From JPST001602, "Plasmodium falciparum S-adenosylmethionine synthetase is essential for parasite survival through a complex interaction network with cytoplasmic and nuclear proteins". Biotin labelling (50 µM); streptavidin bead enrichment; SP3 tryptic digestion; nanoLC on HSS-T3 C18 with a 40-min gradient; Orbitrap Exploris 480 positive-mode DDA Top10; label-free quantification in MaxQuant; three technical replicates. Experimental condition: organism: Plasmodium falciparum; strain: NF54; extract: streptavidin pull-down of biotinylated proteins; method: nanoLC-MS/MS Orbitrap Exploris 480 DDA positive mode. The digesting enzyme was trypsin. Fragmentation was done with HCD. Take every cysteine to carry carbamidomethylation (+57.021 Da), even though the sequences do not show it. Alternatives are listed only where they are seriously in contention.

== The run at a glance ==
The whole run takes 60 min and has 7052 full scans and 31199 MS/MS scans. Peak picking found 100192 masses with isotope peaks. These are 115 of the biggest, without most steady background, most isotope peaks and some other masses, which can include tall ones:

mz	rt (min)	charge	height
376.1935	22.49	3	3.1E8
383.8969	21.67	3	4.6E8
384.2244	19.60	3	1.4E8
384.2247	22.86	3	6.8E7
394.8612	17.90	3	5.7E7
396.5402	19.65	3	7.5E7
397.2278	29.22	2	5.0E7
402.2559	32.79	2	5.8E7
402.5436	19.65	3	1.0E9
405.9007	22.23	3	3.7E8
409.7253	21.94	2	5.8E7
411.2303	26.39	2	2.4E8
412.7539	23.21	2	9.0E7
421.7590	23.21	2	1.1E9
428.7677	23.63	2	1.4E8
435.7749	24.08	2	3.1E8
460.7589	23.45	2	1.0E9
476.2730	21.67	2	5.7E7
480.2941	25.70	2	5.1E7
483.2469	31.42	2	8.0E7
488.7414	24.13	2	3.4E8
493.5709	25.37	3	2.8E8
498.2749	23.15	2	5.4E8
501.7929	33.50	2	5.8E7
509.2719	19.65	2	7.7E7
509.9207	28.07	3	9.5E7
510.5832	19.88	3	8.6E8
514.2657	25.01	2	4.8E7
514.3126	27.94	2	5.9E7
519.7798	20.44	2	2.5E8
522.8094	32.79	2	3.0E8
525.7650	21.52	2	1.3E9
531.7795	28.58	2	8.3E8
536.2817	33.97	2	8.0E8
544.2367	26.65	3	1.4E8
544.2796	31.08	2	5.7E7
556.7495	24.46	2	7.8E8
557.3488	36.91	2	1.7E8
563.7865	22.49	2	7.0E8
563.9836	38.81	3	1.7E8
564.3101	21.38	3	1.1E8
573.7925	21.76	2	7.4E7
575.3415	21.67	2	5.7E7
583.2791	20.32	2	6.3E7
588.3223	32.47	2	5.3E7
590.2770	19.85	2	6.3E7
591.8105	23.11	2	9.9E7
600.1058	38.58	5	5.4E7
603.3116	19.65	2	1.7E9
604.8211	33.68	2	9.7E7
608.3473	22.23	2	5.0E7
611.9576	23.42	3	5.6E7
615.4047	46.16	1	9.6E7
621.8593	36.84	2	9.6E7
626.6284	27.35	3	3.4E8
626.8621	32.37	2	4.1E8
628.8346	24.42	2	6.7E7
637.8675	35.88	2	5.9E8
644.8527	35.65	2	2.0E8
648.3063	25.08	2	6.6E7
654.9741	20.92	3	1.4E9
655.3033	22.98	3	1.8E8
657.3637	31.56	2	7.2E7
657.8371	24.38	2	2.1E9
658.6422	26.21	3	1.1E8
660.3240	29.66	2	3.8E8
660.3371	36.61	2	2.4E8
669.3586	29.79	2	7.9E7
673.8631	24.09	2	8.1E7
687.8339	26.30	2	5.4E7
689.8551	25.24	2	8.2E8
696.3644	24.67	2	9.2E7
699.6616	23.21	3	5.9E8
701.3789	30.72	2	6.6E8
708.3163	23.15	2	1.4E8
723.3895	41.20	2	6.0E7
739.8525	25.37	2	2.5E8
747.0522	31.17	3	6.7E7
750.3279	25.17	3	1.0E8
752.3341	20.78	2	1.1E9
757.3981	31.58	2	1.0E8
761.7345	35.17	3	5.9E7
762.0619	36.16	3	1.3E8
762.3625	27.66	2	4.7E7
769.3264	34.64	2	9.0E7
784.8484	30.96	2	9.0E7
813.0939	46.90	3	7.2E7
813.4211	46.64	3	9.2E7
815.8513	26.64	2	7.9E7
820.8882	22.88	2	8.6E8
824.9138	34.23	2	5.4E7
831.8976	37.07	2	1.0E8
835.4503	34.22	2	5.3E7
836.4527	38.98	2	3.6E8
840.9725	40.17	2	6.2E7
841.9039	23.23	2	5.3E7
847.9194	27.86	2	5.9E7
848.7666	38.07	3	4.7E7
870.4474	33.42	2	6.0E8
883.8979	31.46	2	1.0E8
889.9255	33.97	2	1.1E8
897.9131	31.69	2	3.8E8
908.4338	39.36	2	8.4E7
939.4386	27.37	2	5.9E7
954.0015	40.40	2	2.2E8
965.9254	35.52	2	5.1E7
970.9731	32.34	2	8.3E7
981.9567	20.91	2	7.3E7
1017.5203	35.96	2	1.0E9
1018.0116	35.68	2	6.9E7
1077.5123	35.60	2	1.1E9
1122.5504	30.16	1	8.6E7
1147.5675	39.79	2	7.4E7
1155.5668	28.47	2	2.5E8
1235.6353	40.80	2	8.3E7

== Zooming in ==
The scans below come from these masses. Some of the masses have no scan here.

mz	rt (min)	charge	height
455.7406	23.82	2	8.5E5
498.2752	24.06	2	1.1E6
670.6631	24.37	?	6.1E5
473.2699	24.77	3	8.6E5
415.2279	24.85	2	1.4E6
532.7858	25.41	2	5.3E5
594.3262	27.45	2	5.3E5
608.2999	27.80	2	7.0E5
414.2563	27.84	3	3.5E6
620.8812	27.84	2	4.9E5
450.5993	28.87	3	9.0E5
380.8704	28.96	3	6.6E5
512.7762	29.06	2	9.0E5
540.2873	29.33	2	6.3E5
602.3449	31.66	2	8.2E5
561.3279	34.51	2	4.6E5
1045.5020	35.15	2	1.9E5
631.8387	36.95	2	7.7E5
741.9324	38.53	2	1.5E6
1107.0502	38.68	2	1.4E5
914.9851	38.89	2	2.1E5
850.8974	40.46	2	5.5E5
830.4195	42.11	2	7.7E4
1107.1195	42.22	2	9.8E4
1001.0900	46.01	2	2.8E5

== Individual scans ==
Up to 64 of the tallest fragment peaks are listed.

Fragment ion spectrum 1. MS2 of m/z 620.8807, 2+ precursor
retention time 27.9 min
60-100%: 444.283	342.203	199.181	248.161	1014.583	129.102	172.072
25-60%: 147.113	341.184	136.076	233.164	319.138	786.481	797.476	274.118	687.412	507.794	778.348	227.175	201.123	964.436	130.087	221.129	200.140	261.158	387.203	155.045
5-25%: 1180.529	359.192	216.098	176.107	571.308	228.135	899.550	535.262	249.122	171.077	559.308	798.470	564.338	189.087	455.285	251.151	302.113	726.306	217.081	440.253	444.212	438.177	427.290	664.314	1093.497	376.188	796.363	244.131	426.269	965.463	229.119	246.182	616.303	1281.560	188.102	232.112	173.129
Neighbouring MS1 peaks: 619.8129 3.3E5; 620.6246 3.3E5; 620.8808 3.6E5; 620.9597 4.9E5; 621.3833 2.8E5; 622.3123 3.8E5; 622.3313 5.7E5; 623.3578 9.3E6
Marked peaks: y1 at 147.113, y2 at 248.161, y4 at 444.283, y5 at 559.308, y6 at 687.412, y7 at 786.481, y8 at 899.550, y9 at 1014.583, y9(2+) at 507.794, y10(2+) at 564.338, b2 at 227.175, b3 at 342.203, b4 at 455.285, b7 at 797.476, y1-H2O at 129.102, y1-NH3 at 130.087, y4-H2O at 426.269, a2 at 199.181, a4 at 427.290, int(VT-CO) at 173.129, int(VT) at 201.123, int(LD) at 229.119, int(KD) at 244.131, int(KDP) at 341.184, int(VKDP) at 440.253
Interpretation: LLDIVKDPVTK
Confidence: 0.99
Also possible: none in contention

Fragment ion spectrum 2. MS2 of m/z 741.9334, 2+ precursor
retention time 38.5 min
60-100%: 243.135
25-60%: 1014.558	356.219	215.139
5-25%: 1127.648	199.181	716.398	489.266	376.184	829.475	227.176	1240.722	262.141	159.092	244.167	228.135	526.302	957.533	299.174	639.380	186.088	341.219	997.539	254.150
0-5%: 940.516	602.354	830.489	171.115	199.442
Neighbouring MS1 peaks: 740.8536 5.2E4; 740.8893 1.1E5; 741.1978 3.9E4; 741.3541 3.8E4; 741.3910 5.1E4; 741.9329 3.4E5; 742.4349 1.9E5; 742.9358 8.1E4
Marked peaks: y2 at 262.141, y3 at 376.184, y4 at 489.266, y5 at 602.354, y6 at 716.398, y7 at 829.475, y8 at 957.533, y9 at 1014.558, y10 at 1127.648, y11 at 1240.722, b2 at 243.135, b3 at 356.219, y8-NH3 at 940.516, y9-NH3 at 997.539, a2 at 215.139, int(IG) at 171.115, int(GQ) at 186.088, int(LI-CO) at 199.181, int(LI) at 227.176, int(IN) at 228.135, int(IGQ) at 299.174, int(INI) at 341.219
Interpretation: LELIGQINILNDK
Confidence: 0.99
Also possible: none in contention

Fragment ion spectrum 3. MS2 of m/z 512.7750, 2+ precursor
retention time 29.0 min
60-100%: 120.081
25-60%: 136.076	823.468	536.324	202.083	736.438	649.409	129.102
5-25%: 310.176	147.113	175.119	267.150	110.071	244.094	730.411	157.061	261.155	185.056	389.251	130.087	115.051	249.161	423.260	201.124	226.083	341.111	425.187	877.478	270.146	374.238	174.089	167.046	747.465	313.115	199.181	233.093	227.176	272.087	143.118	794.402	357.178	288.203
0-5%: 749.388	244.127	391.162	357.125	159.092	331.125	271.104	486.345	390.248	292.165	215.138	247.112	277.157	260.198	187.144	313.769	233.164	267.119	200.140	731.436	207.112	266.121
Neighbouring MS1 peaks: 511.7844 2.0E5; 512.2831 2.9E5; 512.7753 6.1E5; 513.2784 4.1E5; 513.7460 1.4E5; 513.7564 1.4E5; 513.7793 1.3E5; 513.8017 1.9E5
Marked peaks: y1 at 175.119, y2 at 288.203, y3 at 389.251, y4 at 536.324, y5 at 649.409, y6 at 736.438, y7 at 823.468, b2 at 202.083, b2-NH3 at 185.056, b3-H2O at 271.104, b3-NH3 at 272.087, a2 at 174.089, int(TL-CO) at 187.144, int(SL) at 201.124, int(TL) at 215.138, immonium F at 120.081
Interpretation: SNSSLFTLR
Confidence: 0.99
Also possible: none in contention

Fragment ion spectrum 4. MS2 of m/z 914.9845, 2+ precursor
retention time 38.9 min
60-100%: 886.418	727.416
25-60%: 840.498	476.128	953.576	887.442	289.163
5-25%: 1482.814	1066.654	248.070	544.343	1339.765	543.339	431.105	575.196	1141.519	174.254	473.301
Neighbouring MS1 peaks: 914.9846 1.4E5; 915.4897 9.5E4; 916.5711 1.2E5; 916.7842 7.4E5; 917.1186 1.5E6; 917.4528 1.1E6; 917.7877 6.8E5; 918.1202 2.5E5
Marked peaks: nothing assigned
Interpretation: unknown

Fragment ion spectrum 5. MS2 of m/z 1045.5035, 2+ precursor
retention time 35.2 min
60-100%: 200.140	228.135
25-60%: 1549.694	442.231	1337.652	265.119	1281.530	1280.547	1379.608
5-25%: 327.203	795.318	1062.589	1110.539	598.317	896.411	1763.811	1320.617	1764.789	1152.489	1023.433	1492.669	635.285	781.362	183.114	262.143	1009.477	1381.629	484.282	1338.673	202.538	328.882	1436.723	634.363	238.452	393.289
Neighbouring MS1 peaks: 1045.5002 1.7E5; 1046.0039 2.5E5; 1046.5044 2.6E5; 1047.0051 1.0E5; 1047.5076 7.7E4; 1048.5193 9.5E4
Marked peaks: y2 at 262.143, y5 at 635.285, y6 at 795.318, y8 at 1023.433, y10 at 1280.547, y11 at 1379.608, y12 at 1492.669, y13 at 1549.694, y15 at 1763.811, b2 at 228.135, b3 at 327.203, b4 at 442.231, b6 at 598.317, a2 at 200.140
Interpretation: NIVDVGLVEQDICCNVDK
Confidence: 0.99
Also possible: none in contention

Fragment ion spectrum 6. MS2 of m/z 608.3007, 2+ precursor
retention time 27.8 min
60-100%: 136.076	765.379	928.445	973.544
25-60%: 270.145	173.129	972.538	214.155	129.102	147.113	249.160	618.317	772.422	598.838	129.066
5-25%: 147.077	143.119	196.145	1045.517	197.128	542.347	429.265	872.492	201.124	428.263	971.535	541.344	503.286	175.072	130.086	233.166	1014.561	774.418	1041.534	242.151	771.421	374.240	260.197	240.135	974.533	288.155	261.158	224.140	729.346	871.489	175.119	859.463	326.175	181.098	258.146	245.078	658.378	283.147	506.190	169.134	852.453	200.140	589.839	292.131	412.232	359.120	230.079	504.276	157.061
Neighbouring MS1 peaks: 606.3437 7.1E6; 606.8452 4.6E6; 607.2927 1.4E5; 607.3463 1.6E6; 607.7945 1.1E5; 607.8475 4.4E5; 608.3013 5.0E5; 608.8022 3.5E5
Marked peaks: y1 at 147.113, y2 at 260.197, y3 at 374.240, y4 at 503.286, y5 at 618.317, y6 at 765.379, y7 at 928.445, y8 at 1041.534, b2 at 175.072, b3 at 288.155, y1-H2O at 129.102, y1-NH3 at 130.086, b2-H2O at 157.061, b3-H2O at 270.145, a2 at 147.077, int(DEN) at 359.120, int(FDEN) at 506.190, immonium Y at 136.076
Interpretation: SSLYFDENLK
Confidence: 0.99
Also possible: none in contention

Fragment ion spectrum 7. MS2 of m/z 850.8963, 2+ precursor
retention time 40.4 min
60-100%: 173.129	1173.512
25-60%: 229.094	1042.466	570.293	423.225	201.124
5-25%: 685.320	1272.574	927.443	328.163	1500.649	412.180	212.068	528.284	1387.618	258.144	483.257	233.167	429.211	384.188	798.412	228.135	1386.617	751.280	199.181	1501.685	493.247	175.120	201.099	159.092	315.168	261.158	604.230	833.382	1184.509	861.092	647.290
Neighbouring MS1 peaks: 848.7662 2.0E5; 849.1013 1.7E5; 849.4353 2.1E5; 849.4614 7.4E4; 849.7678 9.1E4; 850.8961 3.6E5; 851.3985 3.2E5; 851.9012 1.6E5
Marked peaks: y3 at 423.225, y4 at 570.293, y5 at 685.320, y6 at 798.412, y7 at 927.443, y8 at 1042.466, y9 at 1173.512, y10 at 1272.574, y11 at 1386.617, y12 at 1500.649, b2 at 201.124, b3 at 315.168, b4 at 429.211, b5 at 528.284, y2-H2O at 258.144, b4-NH3 at 412.180, a2 at 173.129, int(NN-CO) at 201.099, int(IN) at 228.135, int(NN) at 229.094, int(NNV) at 328.163, y11+i at 1387.618
Interpretation: SINNVMDEIDFFEK
Confidence: 0.99
Also possible: none in contention

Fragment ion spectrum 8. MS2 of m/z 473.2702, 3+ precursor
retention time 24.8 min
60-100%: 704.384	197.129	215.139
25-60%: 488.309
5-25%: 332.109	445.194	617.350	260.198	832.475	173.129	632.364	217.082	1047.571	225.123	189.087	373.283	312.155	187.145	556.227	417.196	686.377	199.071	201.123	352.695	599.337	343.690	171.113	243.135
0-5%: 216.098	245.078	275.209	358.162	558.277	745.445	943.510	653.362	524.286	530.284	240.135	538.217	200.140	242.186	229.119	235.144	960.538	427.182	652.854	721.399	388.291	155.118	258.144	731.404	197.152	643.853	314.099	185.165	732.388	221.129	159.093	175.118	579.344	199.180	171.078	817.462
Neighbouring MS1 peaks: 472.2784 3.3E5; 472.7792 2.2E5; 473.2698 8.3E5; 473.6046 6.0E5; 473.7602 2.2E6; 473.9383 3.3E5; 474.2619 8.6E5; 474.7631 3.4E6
Marked peaks: y2 at 275.209, y3 at 388.291, y5 at 632.364, y6 at 745.445, y7 at 832.475, y8 at 960.538, y9 at 1047.571, y9(2+) at 524.286, y12(2+) at 652.854, b2 at 171.113, b3 at 258.144, y8-NH3 at 943.510, y12-H2O(2+) at 643.853, b3-H2O at 240.135, y12(2+)+i at 653.362
Interpretation: LGSISQSIDEIKK
Confidence: 0.90
Also possible: none in contention
Apparently also in the isolation window: EISEDLIK, charge 2, m/z 473.76; its peaks: b2 at 243.135, y2 at 260.198, y3 at 373.283, y4 at 488.309, y5 at 617.350, y6 at 704.384, y7 at 817.462

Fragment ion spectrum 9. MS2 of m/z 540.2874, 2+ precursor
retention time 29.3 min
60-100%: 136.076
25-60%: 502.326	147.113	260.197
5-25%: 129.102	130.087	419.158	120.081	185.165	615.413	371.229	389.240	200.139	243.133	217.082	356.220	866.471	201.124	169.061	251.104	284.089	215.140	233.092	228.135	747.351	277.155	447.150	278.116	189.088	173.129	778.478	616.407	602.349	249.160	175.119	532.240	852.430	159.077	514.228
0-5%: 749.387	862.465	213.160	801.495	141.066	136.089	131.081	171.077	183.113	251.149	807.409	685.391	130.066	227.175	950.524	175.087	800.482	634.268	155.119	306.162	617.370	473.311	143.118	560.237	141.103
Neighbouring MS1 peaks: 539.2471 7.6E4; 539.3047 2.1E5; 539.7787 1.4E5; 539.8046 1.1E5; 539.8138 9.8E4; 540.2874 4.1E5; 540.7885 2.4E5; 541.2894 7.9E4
Marked peaks: y1 at 147.113, y2 at 260.197, y3 at 389.240, y4 at 502.326, y5 at 615.413, y6 at 778.478, y8 at 950.524, y1-H2O at 129.102, y1-NH3 at 130.087, y3-H2O at 371.229, b2-H2O at 169.061, b3-H2O at 284.089, b4-H2O at 447.150, b5-H2O at 560.237, a2 at 159.077, int(IE-CO) at 215.140, int(II) at 227.175, int(IE) at 243.133, int(YI-CO) at 249.160, int(YI) at 277.155, int(IIE) at 356.220, immonium Y at 136.076
Interpretation: EGDYIIEIK
Confidence: 0.99
Also possible: none in contention

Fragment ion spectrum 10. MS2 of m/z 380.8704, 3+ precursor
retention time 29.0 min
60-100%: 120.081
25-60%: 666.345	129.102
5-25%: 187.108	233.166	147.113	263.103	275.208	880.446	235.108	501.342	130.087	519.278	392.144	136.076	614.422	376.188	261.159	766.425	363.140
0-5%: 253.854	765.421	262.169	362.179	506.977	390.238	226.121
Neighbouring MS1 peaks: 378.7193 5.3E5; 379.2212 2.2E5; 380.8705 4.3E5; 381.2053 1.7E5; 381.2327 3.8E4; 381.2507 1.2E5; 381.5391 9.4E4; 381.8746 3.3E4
Marked peaks: y1 at 147.113, y2 at 275.208, y3 at 390.238, y4 at 519.278, y5 at 666.345, y6 at 765.421, y7 at 880.446, b2 at 261.159, b3 at 376.188, y1-H2O at 129.102, y1-NH3 at 130.087, y3-NH3(2+) at 187.108, a2 at 233.166, int(FD-CO) at 235.108, int(FD) at 263.103, int(FED) at 392.144, immonium F at 120.081
Interpretation: LFDVFEDKK
Confidence: 0.99
Also possible: none in contention

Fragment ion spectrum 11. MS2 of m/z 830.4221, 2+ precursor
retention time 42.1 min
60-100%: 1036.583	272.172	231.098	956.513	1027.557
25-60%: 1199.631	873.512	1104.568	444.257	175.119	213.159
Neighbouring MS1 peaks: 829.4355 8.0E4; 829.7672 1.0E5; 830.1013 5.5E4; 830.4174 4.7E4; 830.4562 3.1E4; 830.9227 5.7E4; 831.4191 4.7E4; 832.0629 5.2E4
Marked peaks: y1 at 175.119, y2 at 272.172, y7 at 873.512, y8 at 1036.583, b2 at 231.098
Interpretation: TEETYYFDLLIPR
Confidence: 0.99
Also possible: none in contention

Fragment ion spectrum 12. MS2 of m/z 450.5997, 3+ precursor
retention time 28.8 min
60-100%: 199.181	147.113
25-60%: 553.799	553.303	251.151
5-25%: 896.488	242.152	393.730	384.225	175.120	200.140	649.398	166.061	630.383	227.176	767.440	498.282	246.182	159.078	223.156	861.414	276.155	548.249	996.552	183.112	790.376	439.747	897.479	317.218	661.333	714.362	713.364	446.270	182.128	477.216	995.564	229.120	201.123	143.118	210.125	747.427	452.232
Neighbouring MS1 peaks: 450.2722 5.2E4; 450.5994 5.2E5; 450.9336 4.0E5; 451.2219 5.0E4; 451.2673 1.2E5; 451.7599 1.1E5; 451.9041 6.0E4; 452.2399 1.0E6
Marked peaks: y1 at 147.113, y2 at 246.182, y3 at 317.218, y6 at 630.383, y7 at 767.440, y7(2+) at 384.225, y8 at 896.488, y9 at 995.564, y9(2+) at 498.282, b2 at 227.176, y10-H2O(2+) at 553.303, y10-NH3(2+) at 553.799, a2 at 199.181, int(VE-CO) at 201.123, int(VE) at 229.120, int(LQ) at 242.152
Interpretation: LLQVEHALEAVK
Confidence: 0.99
Also possible: none in contention

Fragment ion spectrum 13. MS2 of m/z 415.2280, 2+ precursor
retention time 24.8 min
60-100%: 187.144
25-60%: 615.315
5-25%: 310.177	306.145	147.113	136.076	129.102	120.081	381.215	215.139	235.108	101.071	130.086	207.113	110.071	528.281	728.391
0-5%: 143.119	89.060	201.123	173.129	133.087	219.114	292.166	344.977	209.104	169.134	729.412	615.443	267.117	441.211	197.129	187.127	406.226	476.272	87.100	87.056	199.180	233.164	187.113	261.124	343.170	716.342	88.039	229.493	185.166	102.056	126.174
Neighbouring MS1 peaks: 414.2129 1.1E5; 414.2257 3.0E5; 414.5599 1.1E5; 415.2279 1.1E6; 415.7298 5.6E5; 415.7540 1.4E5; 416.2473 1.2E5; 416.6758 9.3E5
Marked peaks: y1 at 147.113, y2 at 310.177, y3 at 381.215, y4 at 528.281, y5 at 615.315, y6 at 728.391, b2 at 215.139, y1-H2O at 129.102, y1-NH3 at 130.086, y2-H2O at 292.166, b2-H2O at 197.129, a2 at 187.144, p-H2O(2+) at 406.226, int(LS-CO) at 173.129, int(LS) at 201.123, int(SF-CO) at 207.113, int(FA) at 219.114, int(SF) at 235.108, int(SFA) at 306.145, immonium F at 120.081, immonium Y at 136.076
Interpretation: TLSFAYK
Confidence: 0.99
Also possible: none in contention

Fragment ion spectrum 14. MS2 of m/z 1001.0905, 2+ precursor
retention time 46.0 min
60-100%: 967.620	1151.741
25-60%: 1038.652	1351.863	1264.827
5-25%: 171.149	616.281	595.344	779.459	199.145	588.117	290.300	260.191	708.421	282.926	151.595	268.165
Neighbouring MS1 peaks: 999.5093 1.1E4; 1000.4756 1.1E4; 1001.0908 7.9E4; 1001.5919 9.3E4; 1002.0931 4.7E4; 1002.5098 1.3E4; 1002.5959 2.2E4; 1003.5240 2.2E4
Marked peaks: y9 at 967.620, y10 at 1038.652, y11 at 1151.741, y12 at 1264.827, y13 at 1351.863, b2 at 199.145, b3-H2O at 268.165, a2 at 171.149, int(PIAVDV) at 595.344
Interpretation: VVSYNSSLLAPIAVDVILK
Confidence: 0.90
Also possible: none in contention

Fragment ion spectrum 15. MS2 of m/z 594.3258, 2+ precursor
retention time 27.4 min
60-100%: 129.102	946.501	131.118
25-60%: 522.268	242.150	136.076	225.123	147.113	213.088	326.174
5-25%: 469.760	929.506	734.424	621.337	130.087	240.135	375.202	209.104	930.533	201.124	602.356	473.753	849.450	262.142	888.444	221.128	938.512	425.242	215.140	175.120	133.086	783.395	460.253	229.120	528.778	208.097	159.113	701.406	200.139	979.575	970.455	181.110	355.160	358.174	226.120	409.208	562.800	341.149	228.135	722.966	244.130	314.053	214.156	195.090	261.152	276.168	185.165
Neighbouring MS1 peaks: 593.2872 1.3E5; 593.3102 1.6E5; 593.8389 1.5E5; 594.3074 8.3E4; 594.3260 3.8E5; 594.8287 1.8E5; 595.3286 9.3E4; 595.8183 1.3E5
Marked peaks: y1 at 147.113, y3 at 375.202, y4 at 522.268, y5 at 621.337, y6 at 734.424, y7 at 849.450, y8 at 946.501, y8(2+) at 473.753, b2 at 242.150, y1-H2O at 129.102, y1-NH3 at 130.087, y2-NH3 at 244.130, y3-NH3 at 358.174, y9-H2O(2+) at 528.778, b2-NH3 at 225.123, a2 at 214.156, int(PDI) at 326.174, int(PDIV) at 425.242
Interpretation: IQPDIVFNNK
Confidence: 0.99
Also possible: none in contention

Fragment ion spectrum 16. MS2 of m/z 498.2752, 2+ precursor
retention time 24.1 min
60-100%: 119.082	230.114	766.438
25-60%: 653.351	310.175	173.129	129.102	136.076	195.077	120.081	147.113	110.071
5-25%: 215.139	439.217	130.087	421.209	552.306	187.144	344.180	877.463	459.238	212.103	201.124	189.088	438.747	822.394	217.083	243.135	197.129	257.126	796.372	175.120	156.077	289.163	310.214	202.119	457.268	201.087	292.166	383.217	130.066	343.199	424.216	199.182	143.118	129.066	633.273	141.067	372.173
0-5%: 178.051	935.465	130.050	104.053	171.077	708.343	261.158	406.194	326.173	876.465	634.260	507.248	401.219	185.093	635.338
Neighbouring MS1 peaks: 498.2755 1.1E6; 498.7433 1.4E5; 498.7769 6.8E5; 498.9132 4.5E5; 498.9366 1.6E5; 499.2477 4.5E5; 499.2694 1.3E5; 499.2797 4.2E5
Marked peaks: y1 at 147.113, y2 at 310.175, y3 at 439.217, y4 at 552.306, y5 at 653.351, y6 at 766.438, b2 at 230.114, b3 at 343.199, y1-H2O at 129.102, y1-NH3 at 130.087, y2-H2O at 292.166, y3-H2O at 421.209, y5-H2O at 635.338, y7-NH3 at 877.463, y7-H2O(2+) at 438.747, b2-H2O at 212.103, b3-NH3 at 326.173, a2 at 202.119, int(IT-CO) at 187.144, int(IT-H2O) at 197.129, int(IT) at 215.139, int(IE) at 243.135, int(TIE) at 344.180, int(ITIE) at 457.268, int(TIEY) at 507.248, immonium Y at 136.076
Interpretation: TQITIEYK
Confidence: 0.50
Also possible: TQITLEYK - 0.50

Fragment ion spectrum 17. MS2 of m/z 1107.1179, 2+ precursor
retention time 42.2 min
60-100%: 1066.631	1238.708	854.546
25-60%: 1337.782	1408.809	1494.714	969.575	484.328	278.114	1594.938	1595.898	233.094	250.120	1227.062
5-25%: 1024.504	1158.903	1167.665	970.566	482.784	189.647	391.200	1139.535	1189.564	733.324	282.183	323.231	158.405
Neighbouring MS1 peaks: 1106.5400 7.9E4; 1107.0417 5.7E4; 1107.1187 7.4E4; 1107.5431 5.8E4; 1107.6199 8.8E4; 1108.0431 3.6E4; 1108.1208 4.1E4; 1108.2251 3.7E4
Marked peaks: y4 at 484.328, y8 at 854.546, y9 at 969.575, y10 at 1066.631, y11 at 1167.665, y12 at 1238.708, y13 at 1337.782, y14 at 1408.809, y16 at 1594.938, b2 at 278.114, b3 at 391.200, a2 at 250.120
Interpretation: NYIDISVAVATPN(deam)GLTVPVIR
Confidence: 0.98
Also possible: none in contention

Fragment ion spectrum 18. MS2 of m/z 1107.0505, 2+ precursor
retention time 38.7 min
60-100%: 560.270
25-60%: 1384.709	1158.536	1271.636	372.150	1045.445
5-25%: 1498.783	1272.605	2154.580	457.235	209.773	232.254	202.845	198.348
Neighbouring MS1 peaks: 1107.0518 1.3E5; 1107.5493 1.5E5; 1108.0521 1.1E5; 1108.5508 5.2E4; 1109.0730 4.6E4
Marked peaks: y5 at 560.270, y9 at 1045.445, y10 at 1158.536, y11 at 1271.636, y12 at 1384.709, b4 at 372.150
Interpretation: GENAICAILLLENNQPSNDK
Confidence: 0.90
Also possible: none in contention

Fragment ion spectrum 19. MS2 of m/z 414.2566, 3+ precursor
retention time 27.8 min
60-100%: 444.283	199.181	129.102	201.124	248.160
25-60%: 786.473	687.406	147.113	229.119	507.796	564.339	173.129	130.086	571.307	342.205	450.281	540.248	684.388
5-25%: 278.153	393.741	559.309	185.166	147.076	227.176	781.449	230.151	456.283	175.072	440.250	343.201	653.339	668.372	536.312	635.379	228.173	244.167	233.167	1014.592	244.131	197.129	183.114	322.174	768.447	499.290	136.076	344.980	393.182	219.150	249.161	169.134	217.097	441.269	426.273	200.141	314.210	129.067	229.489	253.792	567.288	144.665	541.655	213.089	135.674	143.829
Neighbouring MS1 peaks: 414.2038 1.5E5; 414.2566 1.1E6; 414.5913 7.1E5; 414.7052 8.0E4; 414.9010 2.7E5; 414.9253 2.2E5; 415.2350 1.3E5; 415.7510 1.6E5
Same neutral mass as scan 1, in a different charge state and at about the same time. Shared peaks include scan 1's y2, y4, y5, y6, y7, y9, y9(2+) and y10(2+).
Marked peaks: y1 at 147.113, y2 at 248.160, y4 at 444.283, y5 at 559.309, y6 at 687.406, y7 at 786.473, y7(2+) at 393.741, y8(2+) at 450.281, y9 at 1014.592, y9(2+) at 507.796, y10(2+) at 564.339, b2 at 227.176, b3 at 342.205, y1-H2O at 129.102, y1-NH3 at 130.086, y2-H2O at 230.151, y4-H2O at 426.273, a2 at 199.181, a3 at 314.210, int(PV-CO) at 169.134, int(VT-CO) at 173.129, int(VT-H2O) at 183.114, int(PV) at 197.129, int(VT) at 201.124, int(DP) at 213.089, int(VK) at 228.173, int(LD) at 229.119, int(KD) at 244.131, int(VKD) at 343.201, int(VKDP) at 440.250, int(LDIV) at 441.269, int(DIVK) at 456.283
Interpretation: LLDIVKDPVTK
Confidence: 0.99
Also possible: none in contention

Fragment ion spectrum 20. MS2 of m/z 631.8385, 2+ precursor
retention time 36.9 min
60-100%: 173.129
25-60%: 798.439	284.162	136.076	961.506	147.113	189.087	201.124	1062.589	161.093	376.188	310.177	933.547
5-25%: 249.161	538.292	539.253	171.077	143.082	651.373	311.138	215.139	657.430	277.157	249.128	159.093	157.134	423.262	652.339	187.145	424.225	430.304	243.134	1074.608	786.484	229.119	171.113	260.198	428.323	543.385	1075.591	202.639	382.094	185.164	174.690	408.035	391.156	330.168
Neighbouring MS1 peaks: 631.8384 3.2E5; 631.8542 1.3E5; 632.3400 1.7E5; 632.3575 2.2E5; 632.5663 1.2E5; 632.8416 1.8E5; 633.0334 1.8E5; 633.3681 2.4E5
Marked peaks: y1 at 147.113, y2 at 310.177, y3 at 423.262, y4 at 538.292, y5 at 651.373, y6 at 798.439, y7 at 961.506, b2 at 189.087, b2-H2O at 171.077, b3-H2O at 284.162, a2 at 161.093, int(TL-CO) at 187.145, int(ID-CO) at 201.124, int(TL) at 215.139, int(ID) at 229.119, int(LY-CO) at 249.161, int(LY) at 277.157, int(YF) at 311.138, int(FID) at 376.188, int(LYF) at 424.225, int(YFID) at 539.253, immonium Y at 136.076
Interpretation: STLYFIDIYK
Confidence: 0.99
Also possible: none in contention

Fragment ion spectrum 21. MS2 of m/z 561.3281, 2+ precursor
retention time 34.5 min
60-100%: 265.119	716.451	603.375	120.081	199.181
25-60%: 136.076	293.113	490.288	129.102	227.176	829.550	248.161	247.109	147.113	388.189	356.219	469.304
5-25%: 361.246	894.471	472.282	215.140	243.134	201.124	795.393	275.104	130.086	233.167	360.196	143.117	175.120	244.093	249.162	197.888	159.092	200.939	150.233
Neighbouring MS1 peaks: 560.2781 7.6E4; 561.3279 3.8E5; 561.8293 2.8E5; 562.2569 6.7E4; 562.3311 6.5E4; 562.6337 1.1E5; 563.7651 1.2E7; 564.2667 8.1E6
Marked peaks: y1 at 147.113, y2 at 248.161, y3 at 361.246, y4 at 490.288, y5 at 603.375, y6 at 716.451, y7 at 829.550, b2 at 293.113, y1-H2O at 129.102, y1-NH3 at 130.086, y4-H2O at 472.282, b2-H2O at 275.104, b3-H2O at 388.189, a2 at 265.119, int(IL-CO) at 199.181, int(IT) at 215.140, int(IL) at 227.176, int(IE) at 243.134, int(LIE) at 356.219, int(ILIE) at 469.304, immonium Y at 136.076
Interpretation: EYILIEITK
Confidence: 0.99
Also possible: none in contention

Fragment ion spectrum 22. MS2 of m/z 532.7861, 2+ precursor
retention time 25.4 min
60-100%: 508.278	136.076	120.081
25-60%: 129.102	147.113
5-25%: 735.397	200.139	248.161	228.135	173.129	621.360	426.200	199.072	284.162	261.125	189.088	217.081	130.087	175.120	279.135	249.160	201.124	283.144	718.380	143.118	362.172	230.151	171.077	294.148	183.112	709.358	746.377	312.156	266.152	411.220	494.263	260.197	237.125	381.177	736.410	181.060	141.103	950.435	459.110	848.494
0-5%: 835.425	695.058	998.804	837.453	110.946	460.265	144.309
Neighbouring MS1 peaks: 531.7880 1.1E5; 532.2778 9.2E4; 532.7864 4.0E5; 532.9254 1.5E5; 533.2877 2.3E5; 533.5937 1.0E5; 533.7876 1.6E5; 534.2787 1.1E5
Marked peaks: y1 at 147.113, y2 at 248.161, y3 at 411.220, y4 at 508.278, y5 at 621.360, y6 at 735.397, y7 at 848.494, b2 at 217.081, y1-H2O at 129.102, y1-NH3 at 130.087, y2-H2O at 230.151, y6-NH3 at 718.380, b2-H2O at 199.072, b3-H2O at 312.156, b4-H2O at 426.200, a2 at 189.088, int(SI-CO) at 173.129, int(SI-H2O) at 183.112, int(IN-CO) at 200.139, int(SI) at 201.124, int(IN) at 228.135, int(PY) at 261.125, int(PYT) at 362.172, immonium Y at 136.076
Interpretation: ESINIPYTK
Confidence: 0.99
Also possible: none in contention

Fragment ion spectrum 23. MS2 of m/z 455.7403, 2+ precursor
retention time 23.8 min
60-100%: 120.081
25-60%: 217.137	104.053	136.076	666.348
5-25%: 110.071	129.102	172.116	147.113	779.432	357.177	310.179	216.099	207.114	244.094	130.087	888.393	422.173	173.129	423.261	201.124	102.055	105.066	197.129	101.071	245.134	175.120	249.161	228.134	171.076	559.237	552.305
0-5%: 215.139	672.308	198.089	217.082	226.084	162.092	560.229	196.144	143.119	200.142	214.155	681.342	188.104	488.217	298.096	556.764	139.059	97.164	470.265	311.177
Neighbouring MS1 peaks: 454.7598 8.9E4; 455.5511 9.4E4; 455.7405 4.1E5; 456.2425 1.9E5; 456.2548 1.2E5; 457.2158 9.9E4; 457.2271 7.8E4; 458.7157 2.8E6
Marked peaks: y1 at 147.113, y2 at 310.179, y3 at 423.261, y4 at 552.305, y5 at 666.348, y6 at 779.432, b2 at 245.134, b4 at 488.217, y1-H2O at 129.102, y1-NH3 at 130.087, a2 at 217.137, int(LNE) at 357.177, int(LNEL) at 470.265, immonium E at 102.055, immonium M at 104.053, immonium Y at 136.076
Interpretation: MLNELYK
Confidence: 0.60
Also possible: MLDQLYK - 0.40

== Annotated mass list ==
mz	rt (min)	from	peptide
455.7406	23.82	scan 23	MLNELYK (uncertain)
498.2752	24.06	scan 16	TQITIEYK (I or L uncertain)
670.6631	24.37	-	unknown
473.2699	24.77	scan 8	LGSISQSIDEIKK
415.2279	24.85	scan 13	TLSFAYK
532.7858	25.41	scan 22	ESINIPYTK
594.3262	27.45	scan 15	IQPDIVFNNK
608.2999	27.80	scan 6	SSLYFDENLK
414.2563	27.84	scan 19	LLDIVKDPVTK
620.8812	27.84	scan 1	LLDIVKDPVTK
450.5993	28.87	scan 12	LLQVEHALEAVK
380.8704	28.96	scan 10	LFDVFEDKK
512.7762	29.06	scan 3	SNSSLFTLR
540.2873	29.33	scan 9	EGDYIIEIK
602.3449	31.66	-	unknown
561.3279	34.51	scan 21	EYILIEITK
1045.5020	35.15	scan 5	NIVDVGLVEQDICCNVDK
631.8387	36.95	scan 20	STLYFIDIYK
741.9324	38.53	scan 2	LELIGQINILNDK
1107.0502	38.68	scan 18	GENAICAILLLENNQPSNDK
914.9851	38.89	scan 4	unknown
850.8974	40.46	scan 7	SINNVMDEIDFFEK
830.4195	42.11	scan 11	TEETYYFDLLIPR
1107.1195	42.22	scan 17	NYIDISVAVATPN(deam)GLTVPVIR
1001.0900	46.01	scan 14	VVSYNSSLLAPIAVDVILK